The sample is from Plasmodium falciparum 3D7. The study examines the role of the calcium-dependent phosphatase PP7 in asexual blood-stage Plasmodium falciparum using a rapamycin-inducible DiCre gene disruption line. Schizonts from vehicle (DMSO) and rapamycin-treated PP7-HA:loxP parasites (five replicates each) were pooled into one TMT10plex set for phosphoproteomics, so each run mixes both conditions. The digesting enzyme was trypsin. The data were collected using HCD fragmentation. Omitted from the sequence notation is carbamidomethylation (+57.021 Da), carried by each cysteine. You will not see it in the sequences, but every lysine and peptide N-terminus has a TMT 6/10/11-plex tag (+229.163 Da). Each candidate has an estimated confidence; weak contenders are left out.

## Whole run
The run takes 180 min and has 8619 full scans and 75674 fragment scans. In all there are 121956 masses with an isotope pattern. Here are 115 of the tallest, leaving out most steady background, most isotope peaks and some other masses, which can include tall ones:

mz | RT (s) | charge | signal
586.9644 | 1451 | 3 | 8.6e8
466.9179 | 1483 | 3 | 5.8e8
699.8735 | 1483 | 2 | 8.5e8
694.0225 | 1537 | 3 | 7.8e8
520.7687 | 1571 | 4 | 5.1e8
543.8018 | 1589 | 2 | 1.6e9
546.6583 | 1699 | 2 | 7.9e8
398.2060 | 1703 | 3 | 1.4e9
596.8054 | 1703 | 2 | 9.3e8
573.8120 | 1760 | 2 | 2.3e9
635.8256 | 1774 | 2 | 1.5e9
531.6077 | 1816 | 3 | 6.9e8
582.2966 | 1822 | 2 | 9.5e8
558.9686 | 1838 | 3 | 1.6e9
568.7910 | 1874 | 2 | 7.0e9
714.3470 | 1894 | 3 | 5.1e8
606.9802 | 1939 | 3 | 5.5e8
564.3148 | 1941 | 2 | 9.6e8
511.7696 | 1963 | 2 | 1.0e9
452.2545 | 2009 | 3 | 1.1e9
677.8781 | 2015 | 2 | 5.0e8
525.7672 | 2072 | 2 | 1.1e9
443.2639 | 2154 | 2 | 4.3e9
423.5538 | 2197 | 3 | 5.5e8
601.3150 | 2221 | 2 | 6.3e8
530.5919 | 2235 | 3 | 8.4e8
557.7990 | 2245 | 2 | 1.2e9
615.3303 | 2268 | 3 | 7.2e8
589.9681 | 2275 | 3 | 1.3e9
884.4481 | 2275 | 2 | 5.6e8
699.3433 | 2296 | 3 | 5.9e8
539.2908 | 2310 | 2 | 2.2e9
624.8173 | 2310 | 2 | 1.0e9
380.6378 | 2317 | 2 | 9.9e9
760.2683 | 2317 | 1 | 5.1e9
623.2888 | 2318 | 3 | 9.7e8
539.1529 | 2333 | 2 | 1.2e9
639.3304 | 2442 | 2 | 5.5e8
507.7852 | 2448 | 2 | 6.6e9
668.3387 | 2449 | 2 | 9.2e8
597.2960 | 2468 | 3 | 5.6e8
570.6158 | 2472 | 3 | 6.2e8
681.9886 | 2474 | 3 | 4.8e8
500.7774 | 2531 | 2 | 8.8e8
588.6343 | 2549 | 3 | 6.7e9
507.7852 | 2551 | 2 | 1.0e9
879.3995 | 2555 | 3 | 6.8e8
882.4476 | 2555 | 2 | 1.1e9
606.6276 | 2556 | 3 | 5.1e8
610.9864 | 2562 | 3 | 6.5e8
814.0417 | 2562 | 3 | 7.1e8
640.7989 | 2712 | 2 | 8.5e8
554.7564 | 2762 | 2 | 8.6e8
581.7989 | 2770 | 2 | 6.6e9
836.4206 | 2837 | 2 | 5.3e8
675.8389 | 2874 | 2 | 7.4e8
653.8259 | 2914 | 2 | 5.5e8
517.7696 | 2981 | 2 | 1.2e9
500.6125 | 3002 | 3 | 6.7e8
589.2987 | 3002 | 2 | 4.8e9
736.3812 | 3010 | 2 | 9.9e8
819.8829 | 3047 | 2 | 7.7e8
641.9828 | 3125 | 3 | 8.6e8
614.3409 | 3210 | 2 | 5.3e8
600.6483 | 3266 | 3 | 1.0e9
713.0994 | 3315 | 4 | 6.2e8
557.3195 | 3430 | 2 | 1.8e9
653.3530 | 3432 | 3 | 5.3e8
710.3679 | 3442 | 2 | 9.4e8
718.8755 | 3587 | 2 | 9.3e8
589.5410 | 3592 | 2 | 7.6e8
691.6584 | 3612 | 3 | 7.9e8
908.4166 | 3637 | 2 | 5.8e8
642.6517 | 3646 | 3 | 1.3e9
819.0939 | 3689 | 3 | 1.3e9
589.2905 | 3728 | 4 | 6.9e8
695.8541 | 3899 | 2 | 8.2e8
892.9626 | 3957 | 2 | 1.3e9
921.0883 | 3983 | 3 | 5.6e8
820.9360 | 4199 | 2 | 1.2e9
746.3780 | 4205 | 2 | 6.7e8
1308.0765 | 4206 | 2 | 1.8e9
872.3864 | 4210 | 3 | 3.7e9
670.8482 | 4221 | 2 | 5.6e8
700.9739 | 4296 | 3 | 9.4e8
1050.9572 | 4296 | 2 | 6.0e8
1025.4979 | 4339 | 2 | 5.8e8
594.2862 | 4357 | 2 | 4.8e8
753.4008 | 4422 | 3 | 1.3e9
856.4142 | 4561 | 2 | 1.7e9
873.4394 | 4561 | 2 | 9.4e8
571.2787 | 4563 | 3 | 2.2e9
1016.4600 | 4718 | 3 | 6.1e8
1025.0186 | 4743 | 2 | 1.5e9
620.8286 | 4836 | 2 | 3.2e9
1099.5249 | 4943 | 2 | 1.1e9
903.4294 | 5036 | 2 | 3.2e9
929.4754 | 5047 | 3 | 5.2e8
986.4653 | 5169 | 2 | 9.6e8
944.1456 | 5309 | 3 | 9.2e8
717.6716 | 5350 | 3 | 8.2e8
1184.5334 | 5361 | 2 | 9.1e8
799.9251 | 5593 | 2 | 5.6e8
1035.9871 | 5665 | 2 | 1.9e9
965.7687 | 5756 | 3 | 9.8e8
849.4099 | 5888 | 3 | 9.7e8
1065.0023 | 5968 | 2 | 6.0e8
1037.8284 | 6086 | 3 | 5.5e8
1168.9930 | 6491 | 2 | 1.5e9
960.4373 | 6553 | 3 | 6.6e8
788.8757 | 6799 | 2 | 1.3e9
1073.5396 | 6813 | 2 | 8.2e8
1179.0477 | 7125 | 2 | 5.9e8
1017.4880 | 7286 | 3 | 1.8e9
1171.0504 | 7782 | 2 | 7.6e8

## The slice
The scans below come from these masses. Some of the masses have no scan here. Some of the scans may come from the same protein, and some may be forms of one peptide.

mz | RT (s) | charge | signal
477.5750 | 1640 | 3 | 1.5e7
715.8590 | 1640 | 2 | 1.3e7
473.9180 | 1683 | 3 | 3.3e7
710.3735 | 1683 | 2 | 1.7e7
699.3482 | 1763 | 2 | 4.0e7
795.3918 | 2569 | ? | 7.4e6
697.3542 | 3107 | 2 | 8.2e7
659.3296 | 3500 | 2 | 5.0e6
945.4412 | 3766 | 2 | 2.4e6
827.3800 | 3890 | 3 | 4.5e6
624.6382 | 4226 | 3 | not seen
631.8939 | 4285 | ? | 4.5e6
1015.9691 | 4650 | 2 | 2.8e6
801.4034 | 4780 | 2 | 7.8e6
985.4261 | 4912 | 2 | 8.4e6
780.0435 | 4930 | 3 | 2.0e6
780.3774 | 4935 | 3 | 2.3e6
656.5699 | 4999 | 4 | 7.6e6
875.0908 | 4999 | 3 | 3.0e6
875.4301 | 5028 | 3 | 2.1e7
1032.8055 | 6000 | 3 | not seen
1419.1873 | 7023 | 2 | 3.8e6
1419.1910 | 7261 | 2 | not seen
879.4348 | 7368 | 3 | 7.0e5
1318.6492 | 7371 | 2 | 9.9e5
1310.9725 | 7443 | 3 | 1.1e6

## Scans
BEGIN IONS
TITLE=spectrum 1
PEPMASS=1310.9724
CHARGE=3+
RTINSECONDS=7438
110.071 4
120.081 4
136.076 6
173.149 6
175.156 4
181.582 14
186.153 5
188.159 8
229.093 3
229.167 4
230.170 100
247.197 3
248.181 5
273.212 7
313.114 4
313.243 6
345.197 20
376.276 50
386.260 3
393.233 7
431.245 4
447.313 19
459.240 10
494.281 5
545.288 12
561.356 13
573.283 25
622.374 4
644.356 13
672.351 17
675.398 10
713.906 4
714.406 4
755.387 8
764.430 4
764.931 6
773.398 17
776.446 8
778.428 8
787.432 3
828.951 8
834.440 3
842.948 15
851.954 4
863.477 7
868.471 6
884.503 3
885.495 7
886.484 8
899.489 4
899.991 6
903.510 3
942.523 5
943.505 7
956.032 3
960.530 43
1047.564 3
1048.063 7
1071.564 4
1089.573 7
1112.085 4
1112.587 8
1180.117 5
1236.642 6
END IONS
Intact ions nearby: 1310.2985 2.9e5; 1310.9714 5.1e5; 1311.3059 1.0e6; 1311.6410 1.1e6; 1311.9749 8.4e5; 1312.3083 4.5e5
Peaks accounted for:
376.276  y1
447.313  y2
561.356  y3
675.398  y4
776.446  y5
863.477  y6
960.530  y7
1089.573  y8
545.288  y8++
1236.642  y9
345.197  b1
459.240  b2
573.283  b3
672.351  b4
773.398  b5
886.484  b6
622.374  b7++
942.523  y7-H2O
943.505  y7-NH3
1071.564  y8-H2O
755.387  b5-H2O
868.471  b6-H2O
713.906  b9-H3PO4++
778.428  b10-H3PO4++
842.948  b11-H3PO4++
899.489  b12-H3PO4++
956.032  b13-H3PO4++
431.245  a2
644.356  a4
229.093  internal-NN
120.081  imm F
136.076  imm Y
230.170  tag ion
714.406  b9-H3PO4++ iso1
899.991  b12-H3PO4++ iso1
Rank 1: DNNVTIKS(ph)NEELLSNEY(ph)LFEPSTNNAK
Estimated probability: 0.60
Alternatives: DNNVTIKS(ph)NEELLS(ph)NEYLFEPSTNNAK, probability 0.40
The site of the modification is ambiguous.
Protein: Chloroquine resistance marker protein (PF3D7_1343800, C0H5G6)

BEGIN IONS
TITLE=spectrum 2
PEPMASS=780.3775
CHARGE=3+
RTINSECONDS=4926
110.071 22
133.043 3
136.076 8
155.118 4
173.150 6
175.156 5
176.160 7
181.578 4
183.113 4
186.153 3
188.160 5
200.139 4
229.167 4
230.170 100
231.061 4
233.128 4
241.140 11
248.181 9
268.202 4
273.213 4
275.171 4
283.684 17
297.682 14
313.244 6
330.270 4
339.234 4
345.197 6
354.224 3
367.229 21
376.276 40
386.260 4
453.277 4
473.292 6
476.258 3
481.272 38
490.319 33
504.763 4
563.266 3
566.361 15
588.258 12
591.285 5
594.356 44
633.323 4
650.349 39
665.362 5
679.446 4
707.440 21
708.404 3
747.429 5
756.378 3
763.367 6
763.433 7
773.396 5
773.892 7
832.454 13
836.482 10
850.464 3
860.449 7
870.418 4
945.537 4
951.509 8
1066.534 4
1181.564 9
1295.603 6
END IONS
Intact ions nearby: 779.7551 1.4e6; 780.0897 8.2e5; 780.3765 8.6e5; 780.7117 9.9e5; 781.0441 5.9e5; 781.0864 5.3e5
Peaks accounted for:
376.276  y1
490.319  y2
650.349  y3
763.433  y4
367.229  b1
481.272  b2
241.140  b2++
594.356  b3
297.682  b3++
707.440  b4
354.224  b4++
836.482  b5
951.509  b6
476.258  b6++
1066.534  b7
1181.564  b8
591.285  b8++
1295.603  b9
473.292  y2-NH3
633.323  y3-NH3
832.454  y5-H3PO4
945.537  y6-H3PO4
339.234  a1
453.277  a2
566.361  a3
679.446  a4
231.061  internal-DD
110.071  imm H
133.043  imm C(cam)
230.170  tag ion
Rank 1: HNIIEDDDNIS(ph)LCNK via the M+1 peak
Estimated probability: 0.99
Protein: Chloroquine resistance marker protein (PF3D7_1343800, C0H5G6)

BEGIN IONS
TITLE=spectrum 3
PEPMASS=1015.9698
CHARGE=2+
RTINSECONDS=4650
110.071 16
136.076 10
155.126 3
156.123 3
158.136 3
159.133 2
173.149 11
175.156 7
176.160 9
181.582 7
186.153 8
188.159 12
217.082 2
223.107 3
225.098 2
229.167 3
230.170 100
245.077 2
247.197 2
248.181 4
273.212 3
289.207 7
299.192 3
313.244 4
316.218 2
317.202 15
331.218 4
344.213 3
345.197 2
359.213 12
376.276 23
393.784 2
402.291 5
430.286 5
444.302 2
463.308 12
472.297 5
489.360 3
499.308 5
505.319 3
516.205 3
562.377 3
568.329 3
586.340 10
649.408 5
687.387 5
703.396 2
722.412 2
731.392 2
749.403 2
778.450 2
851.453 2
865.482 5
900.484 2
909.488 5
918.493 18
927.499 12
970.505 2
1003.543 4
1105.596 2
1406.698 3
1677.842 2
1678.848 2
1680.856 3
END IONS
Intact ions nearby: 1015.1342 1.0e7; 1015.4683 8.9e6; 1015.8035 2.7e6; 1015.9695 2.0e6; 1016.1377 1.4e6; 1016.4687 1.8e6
Peaks accounted for:
376.276  y1
463.308  y2
562.377  y3
649.408  y4
778.450  y5
865.482  y6
317.202  b1
430.286  b2
499.308  b3-H3PO4
586.340  b4-H3PO4
749.403  b5-H3PO4
289.207  a1
402.291  a2
110.071  imm H
136.076  imm Y
230.170  tag ion
Rank 1: SLS(ph)SYT(ph)HSESVSK via the M+1 peak
Estimated probability: 0.70
Alternatives: SLSS(ph)YT(ph)HSESVSK via the M+1 peak, probability 0.15; SLS(ph)SY(ph)THSESVSK via the M+1 peak, probability 0.10
The site of the modification is ambiguous.
Protein: Chloroquine resistance marker protein (PF3D7_1343800, C0H5G6)

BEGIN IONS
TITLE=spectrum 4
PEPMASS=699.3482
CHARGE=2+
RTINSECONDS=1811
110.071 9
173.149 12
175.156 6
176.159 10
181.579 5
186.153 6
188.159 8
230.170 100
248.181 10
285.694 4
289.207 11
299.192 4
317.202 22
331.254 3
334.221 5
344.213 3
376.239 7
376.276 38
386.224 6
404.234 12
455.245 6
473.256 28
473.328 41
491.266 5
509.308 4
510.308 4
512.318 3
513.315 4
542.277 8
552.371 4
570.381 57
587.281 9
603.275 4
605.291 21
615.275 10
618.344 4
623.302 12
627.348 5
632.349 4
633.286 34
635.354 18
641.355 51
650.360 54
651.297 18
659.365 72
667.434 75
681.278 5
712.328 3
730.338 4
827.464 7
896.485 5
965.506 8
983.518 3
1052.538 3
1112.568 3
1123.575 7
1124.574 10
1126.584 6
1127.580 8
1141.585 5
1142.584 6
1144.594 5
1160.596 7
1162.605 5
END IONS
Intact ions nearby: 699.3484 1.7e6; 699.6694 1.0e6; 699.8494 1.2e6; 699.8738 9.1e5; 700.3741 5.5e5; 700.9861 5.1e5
Peaks accounted for:
376.276  y1
473.328  y2
570.381  y3
667.434  y4
334.221  y4++
827.464  y5
317.202  b1
404.234  b2
552.371  y3-H2O
896.485  y6-H3PO4
983.518  y7-H3PO4
386.224  b2-H2O
473.256  b3-H3PO4
633.286  b4-H3PO4
730.338  b5-H3PO4
289.207  a1
376.239  a2
650.360  parent-H3PO4++
230.170  tag ion
Rank 1: SSS(ph)CPPPK
Estimated probability: 0.98
Protein: Chloroquine resistance marker protein (PF3D7_1343800, C0H5G6)

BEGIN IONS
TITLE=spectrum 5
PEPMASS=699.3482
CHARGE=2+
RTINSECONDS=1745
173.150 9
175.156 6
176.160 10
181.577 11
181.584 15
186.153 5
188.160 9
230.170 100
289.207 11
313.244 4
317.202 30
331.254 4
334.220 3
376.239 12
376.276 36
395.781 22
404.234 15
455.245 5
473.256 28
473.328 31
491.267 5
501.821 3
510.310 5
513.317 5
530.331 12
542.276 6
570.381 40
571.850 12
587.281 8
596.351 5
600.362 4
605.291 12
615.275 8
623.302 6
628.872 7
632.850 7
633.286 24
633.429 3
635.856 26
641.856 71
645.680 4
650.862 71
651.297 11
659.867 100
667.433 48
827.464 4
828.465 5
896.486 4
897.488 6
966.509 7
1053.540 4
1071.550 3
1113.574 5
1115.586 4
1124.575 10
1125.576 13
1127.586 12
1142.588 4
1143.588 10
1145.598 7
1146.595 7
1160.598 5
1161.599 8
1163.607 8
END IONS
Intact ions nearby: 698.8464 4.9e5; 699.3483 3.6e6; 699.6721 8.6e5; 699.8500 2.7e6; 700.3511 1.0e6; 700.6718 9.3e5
Same precursor as scan 4. The peaks in common include scan 4's b1, b2, y1, y2, y3, y4, y4++ and y5.
Peaks accounted for:
376.276  y1
473.328  y2
570.381  y3
667.433  y4
334.220  y4++
827.464  y5
317.202  b1
404.234  b2
896.486  y6-H3PO4
473.256  b3-H3PO4
633.286  b4-H3PO4
289.207  a1
376.239  a2
230.170  tag ion
Rank 1: SSS(ph)CPPPK
Estimated probability: 0.98
Protein: Chloroquine resistance marker protein (PF3D7_1343800, C0H5G6)

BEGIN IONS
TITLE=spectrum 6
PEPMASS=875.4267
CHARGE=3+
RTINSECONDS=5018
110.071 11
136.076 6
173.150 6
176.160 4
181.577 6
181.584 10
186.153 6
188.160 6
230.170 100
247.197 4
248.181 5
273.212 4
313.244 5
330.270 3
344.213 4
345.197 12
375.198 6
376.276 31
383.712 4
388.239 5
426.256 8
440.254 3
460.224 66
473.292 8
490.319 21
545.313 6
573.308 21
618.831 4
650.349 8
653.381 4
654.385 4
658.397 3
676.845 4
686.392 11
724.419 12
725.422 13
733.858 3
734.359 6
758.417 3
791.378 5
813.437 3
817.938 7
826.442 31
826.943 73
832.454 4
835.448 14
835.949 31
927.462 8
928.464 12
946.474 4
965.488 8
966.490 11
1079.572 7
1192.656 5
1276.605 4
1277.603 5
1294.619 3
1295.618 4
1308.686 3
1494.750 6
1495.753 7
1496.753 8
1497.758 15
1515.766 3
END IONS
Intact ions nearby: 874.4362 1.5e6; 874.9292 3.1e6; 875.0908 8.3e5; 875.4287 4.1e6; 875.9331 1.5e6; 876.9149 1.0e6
Peaks accounted for:
376.276  y1
490.319  y2
650.349  y3
383.712  b4++
440.254  b5++
618.831  b8++
733.858  b10++
473.292  y2-NH3
832.454  y5-H3PO4
375.198  b4-NH3++
110.071  imm H
230.170  tag ion
734.359  b10++ iso1
Rank 1: ERHNIIEDDDNIS(ph)LCNK via the M+1 peak
Estimated probability: 0.85
Alternatives: another sequence or form, probability 0.15
Protein: Chloroquine resistance marker protein (PF3D7_1343800, C0H5G6)

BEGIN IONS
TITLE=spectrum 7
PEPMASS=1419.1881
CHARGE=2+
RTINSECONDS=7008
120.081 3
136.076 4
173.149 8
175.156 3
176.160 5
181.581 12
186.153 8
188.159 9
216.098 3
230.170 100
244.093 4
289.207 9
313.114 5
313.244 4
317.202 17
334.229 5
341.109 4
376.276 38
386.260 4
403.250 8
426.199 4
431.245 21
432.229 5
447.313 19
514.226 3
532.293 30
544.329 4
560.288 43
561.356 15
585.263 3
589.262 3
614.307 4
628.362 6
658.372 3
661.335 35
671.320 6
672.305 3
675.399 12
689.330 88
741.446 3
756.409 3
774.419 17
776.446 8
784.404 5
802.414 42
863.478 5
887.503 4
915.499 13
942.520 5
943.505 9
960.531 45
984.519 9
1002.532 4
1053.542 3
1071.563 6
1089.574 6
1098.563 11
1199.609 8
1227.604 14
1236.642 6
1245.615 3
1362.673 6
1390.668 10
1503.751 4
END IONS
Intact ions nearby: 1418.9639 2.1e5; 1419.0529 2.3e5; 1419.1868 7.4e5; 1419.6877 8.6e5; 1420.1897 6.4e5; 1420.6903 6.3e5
Peaks accounted for:
376.276  y1
447.313  y2
561.356  y3
675.399  y4
776.446  y5
863.478  y6
960.531  y7
1089.574  y8
1236.642  y9
317.202  b1
431.245  b2
560.288  b3
689.330  b4
802.414  b5
915.499  b6
544.329  y3-NH3
658.372  y4-NH3
942.520  y7-H2O
943.505  y7-NH3
1071.563  y8-H2O
671.320  b4-H2O
672.305  b4-NH3
784.404  b5-H2O
984.519  b7-H3PO4
1098.563  b8-H3PO4
1227.604  b9-H3PO4
1390.668  b10-H3PO4
1503.751  b11-H3PO4
289.207  a1
403.250  a2
532.293  a3
661.335  a4
774.419  a5
887.503  a6
216.098  internal-TN
244.093  internal-NE
514.226  internal-PSTNN
585.263  internal-PSTNNA
120.081  imm F
136.076  imm Y
230.170  tag ion
Rank 1: SNEELLS(ph)NEYLFEPSTNNAK
Estimated probability: 0.99
Protein: Chloroquine resistance marker protein (PF3D7_1343800, C0H5G6)

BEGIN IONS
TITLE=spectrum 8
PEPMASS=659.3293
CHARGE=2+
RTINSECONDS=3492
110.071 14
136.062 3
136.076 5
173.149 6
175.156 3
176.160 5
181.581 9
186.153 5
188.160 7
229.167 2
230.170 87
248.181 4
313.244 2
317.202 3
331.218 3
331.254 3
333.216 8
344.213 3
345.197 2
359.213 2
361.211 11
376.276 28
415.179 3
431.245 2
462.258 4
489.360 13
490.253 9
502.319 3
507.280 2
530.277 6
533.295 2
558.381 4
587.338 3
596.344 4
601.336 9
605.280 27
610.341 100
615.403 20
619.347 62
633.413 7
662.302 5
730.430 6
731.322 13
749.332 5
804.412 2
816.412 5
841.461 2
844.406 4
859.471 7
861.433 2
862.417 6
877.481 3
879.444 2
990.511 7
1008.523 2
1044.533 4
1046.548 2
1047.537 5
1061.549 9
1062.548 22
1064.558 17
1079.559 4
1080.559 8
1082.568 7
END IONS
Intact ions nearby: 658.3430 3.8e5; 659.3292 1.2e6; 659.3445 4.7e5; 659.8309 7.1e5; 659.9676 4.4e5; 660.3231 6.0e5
Peaks accounted for:
376.276  y1
489.360  y2
361.211  b1
490.253  b2
605.280  b3
662.302  b4
558.381  y3-H3PO4
615.403  y4-H3PO4
730.430  y5-H3PO4
859.471  y6-H3PO4
731.322  b5-H3PO4
844.406  b6-H3PO4
333.216  a1
462.258  a2
610.341  parent-H3PO4++
230.170  tag ion
Rank 1: MEDGS(ph)LK
Estimated probability: 0.99
Protein: Chloroquine resistance marker protein (PF3D7_1343800, C0H5G6)

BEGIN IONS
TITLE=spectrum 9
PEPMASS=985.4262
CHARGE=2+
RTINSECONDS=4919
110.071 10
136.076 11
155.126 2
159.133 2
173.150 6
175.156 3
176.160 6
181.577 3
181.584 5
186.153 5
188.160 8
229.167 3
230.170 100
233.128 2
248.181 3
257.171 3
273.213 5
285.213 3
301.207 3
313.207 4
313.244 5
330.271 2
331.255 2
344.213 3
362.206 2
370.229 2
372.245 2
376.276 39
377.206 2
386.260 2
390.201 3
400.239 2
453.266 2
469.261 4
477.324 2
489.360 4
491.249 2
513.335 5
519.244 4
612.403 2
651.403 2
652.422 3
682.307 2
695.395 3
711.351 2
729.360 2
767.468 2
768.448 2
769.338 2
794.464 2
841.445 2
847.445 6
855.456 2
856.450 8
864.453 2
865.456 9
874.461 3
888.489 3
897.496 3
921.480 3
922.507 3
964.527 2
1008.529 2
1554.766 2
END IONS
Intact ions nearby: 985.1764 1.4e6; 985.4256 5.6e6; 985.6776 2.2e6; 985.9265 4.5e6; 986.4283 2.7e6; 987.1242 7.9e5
Peaks accounted for:
376.276  y1
489.360  y2
652.422  y3
377.206  b1
964.527  y6-H3PO4
400.239  b2-CH4SO
136.076  imm Y
230.170  tag ion
Rank 1: M(ox)SS(ph)YNS(ph)ENYIK
Estimated probability: 0.30
Alternatives: M(ox)S(ph)SYNS(ph)ENYIK, probability 0.25; M(ox)SSY(ph)NS(ph)ENYIK, probability 0.20; M(ox)SS(ph)Y(ph)NSENYIK, probability 0.05; another sequence or form, probability 0.20
The site of the modification is ambiguous.
Protein: Chloroquine resistance marker protein (PF3D7_1343800, C0H5G6)

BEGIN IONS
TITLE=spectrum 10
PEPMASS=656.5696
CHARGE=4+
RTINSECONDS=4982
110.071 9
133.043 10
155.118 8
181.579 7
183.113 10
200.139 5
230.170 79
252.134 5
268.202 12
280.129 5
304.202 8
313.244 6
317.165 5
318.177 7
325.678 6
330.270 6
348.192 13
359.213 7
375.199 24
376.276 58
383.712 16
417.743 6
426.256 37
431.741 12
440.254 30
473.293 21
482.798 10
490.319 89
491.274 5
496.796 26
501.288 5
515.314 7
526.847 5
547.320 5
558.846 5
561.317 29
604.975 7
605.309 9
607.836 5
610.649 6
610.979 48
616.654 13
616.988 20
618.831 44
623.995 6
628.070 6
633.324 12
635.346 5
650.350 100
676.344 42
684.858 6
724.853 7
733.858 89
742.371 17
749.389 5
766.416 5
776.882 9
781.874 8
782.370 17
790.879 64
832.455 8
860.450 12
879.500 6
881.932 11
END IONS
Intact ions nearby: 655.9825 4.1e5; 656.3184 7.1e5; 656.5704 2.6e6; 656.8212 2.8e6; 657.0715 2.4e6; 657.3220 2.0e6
Peaks accounted for:
376.276  y1
490.319  y2
650.350  y3
325.678  y3++
359.213  b1
515.314  b2
766.416  b4
383.712  b4++
879.500  b5
440.254  b5++
496.796  b6++
561.317  b7++
618.831  b8++
676.344  b9++
733.858  b10++
790.879  b11++
473.293  y2-NH3
633.324  y3-NH3
317.165  y3-NH3++
832.455  y5-H3PO4
635.346  b3-NH3
318.177  b3-NH3++
749.389  b4-NH3
375.199  b4-NH3++
431.741  b5-NH3++
724.853  b10-H2O++
781.874  b11-H2O++
782.370  b11-NH3++
881.932  b13-H3PO4++
110.071  imm H
133.043  imm C(cam)
230.170  tag ion
Rank 1: ERHNIIEDDDNIS(ph)LCNK
Estimated probability: 0.99
Protein: Chloroquine resistance marker protein (PF3D7_1343800, C0H5G6)

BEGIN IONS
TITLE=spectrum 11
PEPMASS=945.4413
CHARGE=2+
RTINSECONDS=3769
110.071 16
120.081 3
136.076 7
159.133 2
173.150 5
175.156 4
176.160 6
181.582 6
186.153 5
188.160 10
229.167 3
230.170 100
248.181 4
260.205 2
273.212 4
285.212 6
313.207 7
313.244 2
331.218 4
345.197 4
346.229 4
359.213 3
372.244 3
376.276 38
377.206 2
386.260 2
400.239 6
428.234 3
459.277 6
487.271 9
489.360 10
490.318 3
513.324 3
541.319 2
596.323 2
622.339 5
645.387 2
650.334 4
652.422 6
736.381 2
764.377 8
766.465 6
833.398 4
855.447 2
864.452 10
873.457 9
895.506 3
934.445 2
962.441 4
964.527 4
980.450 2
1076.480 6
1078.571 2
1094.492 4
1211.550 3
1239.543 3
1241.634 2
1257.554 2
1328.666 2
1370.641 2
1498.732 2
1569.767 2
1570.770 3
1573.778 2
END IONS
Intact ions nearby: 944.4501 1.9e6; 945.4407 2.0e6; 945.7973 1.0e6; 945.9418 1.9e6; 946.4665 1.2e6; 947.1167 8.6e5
Peaks accounted for:
376.276  y1
489.360  y2
652.422  y3
766.465  y4
895.506  y5
377.206  b1
964.527  y6-H3PO4
1078.571  y7-H3PO4
1241.634  y8-H3PO4
1328.666  y9-H3PO4
400.239  b2-CH4SO
487.271  b3-CH4SO
650.334  b4-CH4SO
764.377  b5-CH4SO
136.076  imm Y
230.170  tag ion
Rank 1: M(ox)SSYNS(ph)ENYIK
Estimated probability: 0.98
Protein: Chloroquine resistance marker protein (PF3D7_1343800, C0H5G6)

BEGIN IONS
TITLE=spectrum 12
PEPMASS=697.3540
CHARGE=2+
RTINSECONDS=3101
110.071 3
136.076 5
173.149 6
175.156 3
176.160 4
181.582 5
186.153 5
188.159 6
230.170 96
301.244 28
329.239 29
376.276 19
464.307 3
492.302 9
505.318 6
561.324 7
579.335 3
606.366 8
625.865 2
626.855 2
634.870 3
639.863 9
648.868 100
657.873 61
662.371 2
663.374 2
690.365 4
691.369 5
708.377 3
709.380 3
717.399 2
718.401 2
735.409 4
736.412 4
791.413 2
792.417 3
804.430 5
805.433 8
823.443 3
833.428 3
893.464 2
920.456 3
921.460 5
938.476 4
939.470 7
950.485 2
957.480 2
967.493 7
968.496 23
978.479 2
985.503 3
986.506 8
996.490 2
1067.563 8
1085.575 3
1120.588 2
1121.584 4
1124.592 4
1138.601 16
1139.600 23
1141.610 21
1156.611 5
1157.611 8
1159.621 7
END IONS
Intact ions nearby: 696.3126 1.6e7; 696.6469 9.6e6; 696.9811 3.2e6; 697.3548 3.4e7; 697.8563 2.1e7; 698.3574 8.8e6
Peaks accounted for:
376.276  y1
505.318  y2
606.366  y3
735.409  y4
329.239  b1
492.302  b2
717.399  y4-H2O
804.430  y5-H3PO4
967.493  y6-H3PO4
561.324  b3-H3PO4
690.365  b4-H3PO4
791.413  b5-H3PO4
920.456  b6-H3PO4
301.244  a1
464.307  a2
136.076  imm Y
230.170  tag ion
Rank 1: VYS(ph)ETEK
Estimated probability: 0.95
Protein: Chloroquine resistance marker protein (PF3D7_1343800, C0H5G6)

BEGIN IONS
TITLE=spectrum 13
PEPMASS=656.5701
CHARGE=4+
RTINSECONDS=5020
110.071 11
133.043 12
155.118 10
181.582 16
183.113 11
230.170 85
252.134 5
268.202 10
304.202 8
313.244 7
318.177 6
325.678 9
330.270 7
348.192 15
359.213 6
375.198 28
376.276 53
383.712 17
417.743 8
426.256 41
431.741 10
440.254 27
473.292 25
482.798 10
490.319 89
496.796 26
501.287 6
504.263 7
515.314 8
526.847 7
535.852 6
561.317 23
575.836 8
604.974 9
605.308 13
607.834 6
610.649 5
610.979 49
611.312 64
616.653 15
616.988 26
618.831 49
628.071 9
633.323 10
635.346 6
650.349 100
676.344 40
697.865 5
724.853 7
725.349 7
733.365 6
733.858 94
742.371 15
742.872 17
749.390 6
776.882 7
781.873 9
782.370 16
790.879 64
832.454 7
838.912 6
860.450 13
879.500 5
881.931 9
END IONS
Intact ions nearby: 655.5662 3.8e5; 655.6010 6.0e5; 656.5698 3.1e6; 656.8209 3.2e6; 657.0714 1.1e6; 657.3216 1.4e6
The same precursor as scan 10. Shared peaks include that scan's b8++, b9++, b10++, b11++, y1, y2, y3 and y3++.
Peaks accounted for:
376.276  y1
490.319  y2
650.349  y3
325.678  y3++
359.213  b1
515.314  b2
383.712  b4++
879.500  b5
440.254  b5++
496.796  b6++
561.317  b7++
618.831  b8++
676.344  b9++
733.858  b10++
790.879  b11++
473.292  y2-NH3
633.323  y3-NH3
832.454  y5-H3PO4
635.346  b3-NH3
318.177  b3-NH3++
749.390  b4-NH3
375.198  b4-NH3++
431.741  b5-NH3++
724.853  b10-H2O++
725.349  b10-NH3++
781.873  b11-H2O++
782.370  b11-NH3++
838.912  b12-NH3++
881.931  b13-H3PO4++
110.071  imm H
133.043  imm C(cam)
230.170  tag ion
Rank 1: ERHNIIEDDDNIS(ph)LCNK
Estimated probability: 0.99
Protein: Chloroquine resistance marker protein (PF3D7_1343800, C0H5G6)

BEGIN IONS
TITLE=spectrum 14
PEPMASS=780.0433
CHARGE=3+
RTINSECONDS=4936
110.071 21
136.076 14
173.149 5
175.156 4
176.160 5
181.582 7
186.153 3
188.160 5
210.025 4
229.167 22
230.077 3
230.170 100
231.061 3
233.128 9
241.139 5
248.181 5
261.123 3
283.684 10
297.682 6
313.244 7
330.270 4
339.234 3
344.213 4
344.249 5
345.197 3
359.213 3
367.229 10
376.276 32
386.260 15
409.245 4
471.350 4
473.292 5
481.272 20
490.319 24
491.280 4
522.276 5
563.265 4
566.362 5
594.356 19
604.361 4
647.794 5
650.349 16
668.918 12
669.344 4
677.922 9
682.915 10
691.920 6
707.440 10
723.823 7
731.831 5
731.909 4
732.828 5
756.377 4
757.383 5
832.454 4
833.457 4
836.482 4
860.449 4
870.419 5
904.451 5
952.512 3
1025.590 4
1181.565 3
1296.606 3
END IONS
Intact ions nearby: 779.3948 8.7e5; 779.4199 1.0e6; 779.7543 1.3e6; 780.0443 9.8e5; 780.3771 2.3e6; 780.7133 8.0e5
Relative to scan 10, this peptide measures about 285.14 Da lighter. Shared peaks include scan 10's y1, y2 and y3. Moved by the same mass, divided by the ion's charge: that scan's b4 to 481.272 (b2 here), b4++ to 241.139 (b2++ here), b5 to 594.356 (b3 here), b5++ to 297.682 (b3++ here).
Peaks accounted for:
376.276  y1
490.319  y2
650.349  y3
367.229  b1
481.272  b2
241.139  b2++
594.356  b3
297.682  b3++
707.440  b4
836.482  b5
1181.565  b8
473.292  y2-NH3
832.454  y5-H3PO4
339.234  a1
566.362  a3
110.071  imm H
230.170  tag ion
833.457  y5-H3PO4 iso1
Rank 1: HNIIEDDDNIS(ph)LCNK
Estimated probability: 0.99
Protein: Chloroquine resistance marker protein (PF3D7_1343800, C0H5G6)

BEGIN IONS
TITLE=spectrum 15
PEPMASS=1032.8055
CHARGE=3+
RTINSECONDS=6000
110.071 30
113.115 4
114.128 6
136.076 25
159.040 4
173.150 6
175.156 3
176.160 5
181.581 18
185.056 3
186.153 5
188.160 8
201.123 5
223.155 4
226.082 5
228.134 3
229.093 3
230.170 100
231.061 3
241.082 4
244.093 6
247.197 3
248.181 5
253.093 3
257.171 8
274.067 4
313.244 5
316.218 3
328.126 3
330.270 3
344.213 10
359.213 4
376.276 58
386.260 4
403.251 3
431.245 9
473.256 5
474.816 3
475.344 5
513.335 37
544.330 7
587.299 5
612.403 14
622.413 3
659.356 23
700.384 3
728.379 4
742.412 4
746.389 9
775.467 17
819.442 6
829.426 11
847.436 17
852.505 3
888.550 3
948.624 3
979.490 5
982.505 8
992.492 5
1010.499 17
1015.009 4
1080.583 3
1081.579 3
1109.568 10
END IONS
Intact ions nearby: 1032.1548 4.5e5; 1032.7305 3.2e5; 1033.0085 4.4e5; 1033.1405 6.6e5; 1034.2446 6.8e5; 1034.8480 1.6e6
Peaks accounted for:
376.276  y1
513.335  y2
257.171  y2++
612.403  y3
775.467  y4
888.550  y5
344.213  b1
431.245  b2
544.330  b3
659.356  b4
746.389  b5
847.436  b6
1010.499  b7
1109.568  b8
728.379  b5-H2O
829.426  b6-H2O
992.492  b7-H2O
316.218  a1
403.251  a2
819.442  a6
982.505  a7
1081.579  a8
201.123  internal-SL
110.071  imm H
136.076  imm Y
230.170  tag ion
Rank 1: NSLDSTYVSNGSQY(ph)S(ph)DTIYVHK
Estimated probability: 0.15
Alternatives: NSLDSTYVS(ph)NGSQY(ph)SDTIYVHK, probability 0.15; NSLDSTYVSNGS(ph)QY(ph)SDTIYVHK, probability 0.10; NSLDSTYVS(ph)NGSQYS(ph)DTIYVHK, probability 0.10; another sequence or form, probability 0.50
The site of the modification is ambiguous.
Protein: Chloroquine resistance marker protein (PF3D7_1343800, C0H5G6), if the peptide is right

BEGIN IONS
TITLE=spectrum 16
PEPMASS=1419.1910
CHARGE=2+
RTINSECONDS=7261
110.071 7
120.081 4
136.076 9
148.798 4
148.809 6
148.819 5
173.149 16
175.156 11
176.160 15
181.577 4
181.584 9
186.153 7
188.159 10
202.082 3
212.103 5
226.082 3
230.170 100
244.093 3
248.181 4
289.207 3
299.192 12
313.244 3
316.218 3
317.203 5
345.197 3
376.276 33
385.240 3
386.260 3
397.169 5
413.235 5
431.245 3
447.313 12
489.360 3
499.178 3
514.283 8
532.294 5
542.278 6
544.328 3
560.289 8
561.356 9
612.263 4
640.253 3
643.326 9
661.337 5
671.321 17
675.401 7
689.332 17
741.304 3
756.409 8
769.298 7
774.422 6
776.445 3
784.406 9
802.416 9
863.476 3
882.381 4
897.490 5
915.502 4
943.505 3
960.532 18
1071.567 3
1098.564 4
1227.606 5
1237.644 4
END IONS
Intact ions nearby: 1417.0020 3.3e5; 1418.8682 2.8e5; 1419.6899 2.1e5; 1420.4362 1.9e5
The same precursor as scan 7, but 4 min later. A modification may sit on another residue here, which would move the fragments between the two sites. Shared peaks include that scan's y1, y2, y3, y4, y5, y6 and y7.
Peaks accounted for:
376.276  y1
447.313  y2
561.356  y3
675.401  y4
776.445  y5
863.476  y6
960.532  y7
397.169  b1
640.253  b3
769.298  b4
882.381  b5
544.328  y3-NH3
943.505  y7-NH3
1071.567  y8-H2O
413.235  b2-H3PO4
542.278  b3-H3PO4
671.321  b4-H3PO4
784.406  b5-H3PO4
897.490  b6-H3PO4
1098.564  b8-H3PO4
1227.606  b9-H3PO4
612.263  a3
741.304  a4
120.081  imm F
136.076  imm Y
230.170  tag ion
Rank 1: S(ph)NEELLSNEYLFEPSTNNAK
Estimated probability: 0.98
Protein: Chloroquine resistance marker protein (PF3D7_1343800, C0H5G6)

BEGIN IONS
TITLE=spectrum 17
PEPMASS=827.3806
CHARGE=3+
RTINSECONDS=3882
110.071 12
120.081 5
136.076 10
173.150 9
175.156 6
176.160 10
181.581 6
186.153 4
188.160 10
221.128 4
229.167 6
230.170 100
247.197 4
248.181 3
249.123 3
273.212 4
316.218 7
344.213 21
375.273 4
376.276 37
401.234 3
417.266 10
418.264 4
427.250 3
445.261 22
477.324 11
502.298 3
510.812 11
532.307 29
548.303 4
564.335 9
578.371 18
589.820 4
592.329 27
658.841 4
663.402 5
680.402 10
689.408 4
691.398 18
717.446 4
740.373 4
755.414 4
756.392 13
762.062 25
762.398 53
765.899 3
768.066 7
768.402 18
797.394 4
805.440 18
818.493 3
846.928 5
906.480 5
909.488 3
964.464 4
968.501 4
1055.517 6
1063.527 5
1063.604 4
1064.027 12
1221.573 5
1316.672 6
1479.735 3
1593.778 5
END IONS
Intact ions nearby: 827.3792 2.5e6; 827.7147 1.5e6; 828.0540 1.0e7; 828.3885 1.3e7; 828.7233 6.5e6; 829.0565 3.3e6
Peaks accounted for:
376.276  y1
477.324  y2
578.371  y3
418.264  y5++
1063.604  y7
532.307  y7++
589.820  y8++
344.213  b1
445.261  b2
592.329  b3
691.398  b4
805.440  b5
968.501  b6
717.446  y4-NH3
818.493  y5-NH3
427.250  b2-H2O
316.218  a1
417.266  a2
564.335  a3
663.402  a4
120.081  imm F
136.076  imm Y
230.170  tag ion
Rank 1: NTFVNYS(ph)S(ph)DNNTRTTK
Estimated probability: 0.85
Alternatives: NTFVNY(ph)S(ph)SDNNTRTTK, probability 0.05; NTFVNY(ph)SS(ph)DNNTRTTK, probability 0.05
The site of the modification is ambiguous.
Protein: Chloroquine resistance marker protein (PF3D7_1343800, C0H5G6)

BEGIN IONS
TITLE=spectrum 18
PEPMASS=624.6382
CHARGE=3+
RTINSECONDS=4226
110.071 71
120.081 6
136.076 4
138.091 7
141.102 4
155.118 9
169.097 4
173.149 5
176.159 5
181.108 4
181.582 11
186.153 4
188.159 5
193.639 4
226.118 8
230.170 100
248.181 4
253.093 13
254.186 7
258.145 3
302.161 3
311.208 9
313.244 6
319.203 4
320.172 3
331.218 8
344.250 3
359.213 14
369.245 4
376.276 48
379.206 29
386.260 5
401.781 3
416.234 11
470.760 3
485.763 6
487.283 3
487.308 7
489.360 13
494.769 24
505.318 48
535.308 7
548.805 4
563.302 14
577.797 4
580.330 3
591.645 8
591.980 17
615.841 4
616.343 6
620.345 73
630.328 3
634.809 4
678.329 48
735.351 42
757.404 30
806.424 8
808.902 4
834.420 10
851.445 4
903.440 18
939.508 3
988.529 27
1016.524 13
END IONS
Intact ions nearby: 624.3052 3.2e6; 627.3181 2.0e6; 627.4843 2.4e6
Peaks accounted for:
376.276  y1
505.318  y2
620.345  y3
757.404  y4
379.206  y4++
359.213  b1
416.234  b2
563.302  b3
678.329  b4
735.351  b5
834.420  b6
487.308  y2-H2O
302.161  y3-NH3++
939.508  y6-H3PO4
903.440  b7-H3PO4
1016.524  b8-H3PO4
634.809  b10-H3PO4++
331.218  a1
535.308  a3
806.424  a6
591.645  parent-H3PO4+++
253.093  internal-HD
110.071  imm H
120.081  imm F
230.170  tag ion
591.980  parent-H3PO4+++ iso1
Rank 1: EGFDGVS(ph)IHDEK via the M+1 peak
Estimated probability: 0.99
Protein: Chloroquine resistance marker protein (PF3D7_1343800, C0H5G6)

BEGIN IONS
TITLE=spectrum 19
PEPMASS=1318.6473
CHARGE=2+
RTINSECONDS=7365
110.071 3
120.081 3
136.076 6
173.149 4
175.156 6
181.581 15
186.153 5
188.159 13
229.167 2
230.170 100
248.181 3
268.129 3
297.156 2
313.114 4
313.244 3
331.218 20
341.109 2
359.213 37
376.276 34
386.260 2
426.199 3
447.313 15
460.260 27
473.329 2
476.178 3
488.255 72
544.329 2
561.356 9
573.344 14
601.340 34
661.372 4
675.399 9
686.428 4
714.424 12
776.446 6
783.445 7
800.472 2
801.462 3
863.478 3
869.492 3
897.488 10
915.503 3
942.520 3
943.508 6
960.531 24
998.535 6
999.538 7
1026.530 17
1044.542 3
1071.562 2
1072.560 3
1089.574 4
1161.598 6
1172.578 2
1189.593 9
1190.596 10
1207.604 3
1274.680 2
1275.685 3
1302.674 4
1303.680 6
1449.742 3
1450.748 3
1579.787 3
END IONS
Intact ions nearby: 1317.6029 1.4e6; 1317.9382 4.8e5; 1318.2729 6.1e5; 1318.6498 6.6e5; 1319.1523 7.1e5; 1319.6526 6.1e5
Relative to scan 7, this peptide measures about 201.08 Da lighter. Recurring here: scan 7's y1, y2, y3, y4, y5, y6, y7 and y8. Moved by the same mass: scan 7's b3 to 359.213 (b1 here), b4 to 488.255 (b2 here), b5 to 601.340 (b3 here), b6 to 714.424 (b4 here).
Peaks accounted for:
376.276  y1
447.313  y2
561.356  y3
675.399  y4
776.446  y5
863.478  y6
960.531  y7
1089.574  y8
359.213  b1
488.255  b2
601.340  b3
714.424  b4
544.329  y3-NH3
942.520  y7-H2O
943.508  y7-NH3
1071.562  y8-H2O
783.445  b5-H3PO4
897.488  b6-H3PO4
1026.530  b7-H3PO4
1189.593  b8-H3PO4
1302.674  b9-H3PO4
1449.742  b10-H3PO4
331.218  a1
460.260  a2
573.344  a3
686.428  a4
120.081  imm F
136.076  imm Y
230.170  tag ion
1190.596  b8-H3PO4 iso1
1303.680  b9-H3PO4 iso1
1450.748  b10-H3PO4 iso1
Rank 1: EELLS(ph)NEYLFEPSTNNAK
Estimated probability: 0.95
Protein: Chloroquine resistance marker protein (PF3D7_1343800, C0H5G6)

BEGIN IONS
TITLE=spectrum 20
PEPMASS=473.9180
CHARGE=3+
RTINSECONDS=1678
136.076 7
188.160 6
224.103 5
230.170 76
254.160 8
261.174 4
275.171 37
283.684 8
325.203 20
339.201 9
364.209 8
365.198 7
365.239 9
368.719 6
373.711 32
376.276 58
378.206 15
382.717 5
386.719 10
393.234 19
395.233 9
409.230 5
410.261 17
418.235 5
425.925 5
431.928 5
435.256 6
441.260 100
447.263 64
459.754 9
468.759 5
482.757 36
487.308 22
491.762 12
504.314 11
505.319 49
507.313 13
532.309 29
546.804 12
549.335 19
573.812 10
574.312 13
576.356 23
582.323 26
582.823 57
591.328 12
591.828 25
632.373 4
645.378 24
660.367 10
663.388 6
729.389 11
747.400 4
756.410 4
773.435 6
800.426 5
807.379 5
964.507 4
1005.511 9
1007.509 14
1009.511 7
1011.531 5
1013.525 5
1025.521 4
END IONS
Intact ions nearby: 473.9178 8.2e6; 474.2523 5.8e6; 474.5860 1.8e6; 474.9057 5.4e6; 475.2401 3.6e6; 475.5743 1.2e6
Peaks accounted for:
376.276  y1
505.319  y2
576.356  y3
393.234  b1
549.335  b2
275.171  b2++
339.201  b3++
487.308  y2-H2O
645.378  y4-H3PO4
773.435  y5-H3PO4
1009.511  y6-H2O
532.309  b2-NH3
660.367  b3-NH3
373.711  b4-H3PO4++
409.230  b5-H3PO4++
365.239  a1
441.260  parent-H3PO4+++
136.076  imm Y
230.170  tag ion
Rank 1: YRQS(ph)AEK
Estimated probability: 0.99
Protein: Chloroquine resistance marker protein (PF3D7_1343800, C0H5G6)

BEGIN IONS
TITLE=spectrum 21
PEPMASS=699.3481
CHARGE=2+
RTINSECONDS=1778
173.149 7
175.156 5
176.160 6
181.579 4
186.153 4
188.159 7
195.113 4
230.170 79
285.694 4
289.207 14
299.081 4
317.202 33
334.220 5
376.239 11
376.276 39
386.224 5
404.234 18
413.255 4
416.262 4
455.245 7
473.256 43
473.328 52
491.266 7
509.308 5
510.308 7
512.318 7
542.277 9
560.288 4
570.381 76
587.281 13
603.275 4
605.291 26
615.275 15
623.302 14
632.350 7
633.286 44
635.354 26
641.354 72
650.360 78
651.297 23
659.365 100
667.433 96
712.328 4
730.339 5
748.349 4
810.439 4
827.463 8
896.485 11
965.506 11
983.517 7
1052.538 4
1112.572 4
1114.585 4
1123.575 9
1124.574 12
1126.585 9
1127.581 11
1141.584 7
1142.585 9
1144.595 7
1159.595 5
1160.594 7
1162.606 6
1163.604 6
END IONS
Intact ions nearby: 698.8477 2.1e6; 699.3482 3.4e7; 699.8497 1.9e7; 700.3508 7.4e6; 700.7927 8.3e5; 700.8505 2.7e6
Same precursor as scan 4. The peaks in common include that scan's b1, b2, y1, y2, y3, y4, y4++ and y5.
Peaks accounted for:
376.276  y1
473.328  y2
570.381  y3
667.433  y4
334.220  y4++
827.463  y5
317.202  b1
404.234  b2
810.439  y5-NH3
896.485  y6-H3PO4
983.517  y7-H3PO4
386.224  b2-H2O
473.256  b3-H3PO4
633.286  b4-H3PO4
730.339  b5-H3PO4
289.207  a1
376.239  a2
650.360  parent-H3PO4++
195.113  internal-PP
230.170  tag ion
Rank 1: SSS(ph)CPPPK
Estimated probability: 0.98
Protein: Chloroquine resistance marker protein (PF3D7_1343800, C0H5G6)

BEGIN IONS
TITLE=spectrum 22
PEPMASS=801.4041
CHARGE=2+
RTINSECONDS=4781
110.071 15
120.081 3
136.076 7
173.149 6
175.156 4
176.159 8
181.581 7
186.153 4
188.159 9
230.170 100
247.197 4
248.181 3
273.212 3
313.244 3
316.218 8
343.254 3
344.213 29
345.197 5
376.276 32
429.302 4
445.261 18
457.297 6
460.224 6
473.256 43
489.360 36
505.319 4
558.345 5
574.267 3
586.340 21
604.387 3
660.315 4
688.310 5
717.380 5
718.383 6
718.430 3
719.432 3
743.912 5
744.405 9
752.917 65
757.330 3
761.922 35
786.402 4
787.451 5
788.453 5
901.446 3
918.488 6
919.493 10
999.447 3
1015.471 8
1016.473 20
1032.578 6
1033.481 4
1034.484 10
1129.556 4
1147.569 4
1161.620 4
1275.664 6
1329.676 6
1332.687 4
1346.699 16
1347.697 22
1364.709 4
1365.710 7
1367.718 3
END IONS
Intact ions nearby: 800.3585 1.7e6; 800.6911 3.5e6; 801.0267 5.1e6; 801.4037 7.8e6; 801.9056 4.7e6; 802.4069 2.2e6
Peaks accounted for:
376.276  y1
489.360  y2
604.387  y3
718.430  y4
1016.473  y6
1129.556  y7
344.213  b1
473.256  b2
586.340  b3
717.380  b4
787.451  y5-H3PO4
918.488  y6-H3PO4
999.447  y6-NH3
786.402  b5-H3PO4
1015.471  b7-H3PO4
316.218  a1
445.261  a2
558.345  a3
230.170  tag ion
Rank 1: NELMS(ph)NDLK
Estimated probability: 0.99
Protein: Chloroquine resistance marker protein (PF3D7_1343800, C0H5G6)

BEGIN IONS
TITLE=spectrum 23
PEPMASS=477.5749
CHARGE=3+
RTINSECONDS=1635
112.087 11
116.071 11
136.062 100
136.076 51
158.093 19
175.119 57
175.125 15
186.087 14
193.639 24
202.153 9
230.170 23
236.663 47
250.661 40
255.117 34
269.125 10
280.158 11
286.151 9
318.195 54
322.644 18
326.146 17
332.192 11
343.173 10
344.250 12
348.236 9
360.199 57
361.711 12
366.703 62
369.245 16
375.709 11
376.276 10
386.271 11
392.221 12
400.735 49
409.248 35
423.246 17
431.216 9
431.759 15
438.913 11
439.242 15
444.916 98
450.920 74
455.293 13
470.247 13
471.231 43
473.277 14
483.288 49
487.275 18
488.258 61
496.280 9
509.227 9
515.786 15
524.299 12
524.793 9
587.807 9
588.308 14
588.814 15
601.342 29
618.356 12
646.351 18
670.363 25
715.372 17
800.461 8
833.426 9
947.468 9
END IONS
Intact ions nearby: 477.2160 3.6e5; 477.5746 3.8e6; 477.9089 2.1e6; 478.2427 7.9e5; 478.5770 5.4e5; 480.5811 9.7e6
Peaks accounted for:
175.119  y1
360.199  y3
488.258  y4
601.342  y5
386.271  b1
193.639  b1++
250.661  b2++
332.192  b3++
158.093  y1-NH3
286.151  y2-NH3
343.173  y3-NH3
470.247  y4-H2O
471.231  y4-NH3
670.363  y6-H3PO4
833.426  y7-H3PO4
947.468  y8-H3PO4
483.288  b2-NH3
646.351  b3-NH3
366.703  b4-H3PO4++
423.246  b5-H3PO4++
487.275  b6-H3PO4++
515.786  b7-H3PO4++
444.916  parent-H3PO4+++
186.087  internal-QG
112.087  imm R-NH3
136.076  imm Y
230.170  tag ion
Rank 1: RNYS(ph)LQGQR
Estimated probability: 0.99
Protein: Chloroquine resistance marker protein (PF3D7_1343800, C0H5G6)

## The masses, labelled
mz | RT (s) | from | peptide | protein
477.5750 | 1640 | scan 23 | RNYS(ph)LQGQR | Chloroquine resistance marker protein (C0H5G6)
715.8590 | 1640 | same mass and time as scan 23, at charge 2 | RNYS(ph)LQGQR | Chloroquine resistance marker protein (C0H5G6)
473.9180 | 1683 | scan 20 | YRQS(ph)AEK | Chloroquine resistance marker protein (C0H5G6)
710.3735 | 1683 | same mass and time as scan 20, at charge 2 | YRQS(ph)AEK | Chloroquine resistance marker protein (C0H5G6)
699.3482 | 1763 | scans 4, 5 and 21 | SSS(ph)CPPPK | Chloroquine resistance marker protein (C0H5G6)
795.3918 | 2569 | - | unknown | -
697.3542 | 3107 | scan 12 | VYS(ph)ETEK | Chloroquine resistance marker protein (C0H5G6)
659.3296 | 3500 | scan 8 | MEDGS(ph)LK | Chloroquine resistance marker protein (C0H5G6)
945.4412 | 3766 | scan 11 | M(ox)SSYNS(ph)ENYIK | Chloroquine resistance marker protein (C0H5G6)
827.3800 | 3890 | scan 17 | NTFVNYS(ph)S(ph)DNNTRTTK (site uncertain) | Chloroquine resistance marker protein (C0H5G6)
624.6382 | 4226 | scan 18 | EGFDGVS(ph)IHDEK via the M+1 peak | Chloroquine resistance marker protein (C0H5G6)
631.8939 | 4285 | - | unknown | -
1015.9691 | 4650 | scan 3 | SLS(ph)SYT(ph)HSESVSK via the M+1 peak (site uncertain) | Chloroquine resistance marker protein (C0H5G6)
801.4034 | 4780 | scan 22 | NELMS(ph)NDLK | Chloroquine resistance marker protein (C0H5G6)
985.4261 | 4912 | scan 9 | M(ox)SS(ph)YNS(ph)ENYIK (site uncertain) | Chloroquine resistance marker protein (C0H5G6)
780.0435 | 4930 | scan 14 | HNIIEDDDNIS(ph)LCNK | Chloroquine resistance marker protein (C0H5G6)
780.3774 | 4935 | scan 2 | HNIIEDDDNIS(ph)LCNK via the M+1 peak | Chloroquine resistance marker protein (C0H5G6)
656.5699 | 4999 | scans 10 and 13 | ERHNIIEDDDNIS(ph)LCNK | Chloroquine resistance marker protein (C0H5G6)
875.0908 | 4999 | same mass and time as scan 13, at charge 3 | ERHNIIEDDDNIS(ph)LCNK | Chloroquine resistance marker protein (C0H5G6)
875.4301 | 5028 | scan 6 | ERHNIIEDDDNIS(ph)LCNK via the M+1 peak | Chloroquine resistance marker protein (C0H5G6)
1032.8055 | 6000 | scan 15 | NSLDSTYVSNGSQY(ph)S(ph)DTIYVHK (only a guess) | Chloroquine resistance marker protein (C0H5G6), if the peptide is right
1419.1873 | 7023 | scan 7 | SNEELLS(ph)NEYLFEPSTNNAK | Chloroquine resistance marker protein (C0H5G6)
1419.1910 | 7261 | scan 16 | S(ph)NEELLSNEYLFEPSTNNAK | Chloroquine resistance marker protein (C0H5G6)
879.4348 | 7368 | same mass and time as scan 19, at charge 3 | EELLS(ph)NEYLFEPSTNNAK | Chloroquine resistance marker protein (C0H5G6)
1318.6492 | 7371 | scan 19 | EELLS(ph)NEYLFEPSTNNAK | Chloroquine resistance marker protein (C0H5G6)
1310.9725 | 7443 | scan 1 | DNNVTIKS(ph)NEELLSNEY(ph)LFEPSTNNAK (site uncertain) | Chloroquine resistance marker protein (C0H5G6)

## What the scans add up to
- Scans 1, 2, 3, 4, 5, 6, 7, 8, 9, 10, 11, 12, 13, 14, 16, 17, 18, 19, 20, 21, 22 and 23: 15 peptides of Chloroquine resistance marker protein (PF3D7_1343800, C0H5G6). These scans cover residues 1592-1604, 1644-1651, 1977-1985, 2037-2052, 2066-2072, 2385-2401, 2803-2829, 3046-3056, 3386-3392, 3395-3406, 3799-3807 and 3927-3933 of its 7594 residues. Scan 15 may belong here too.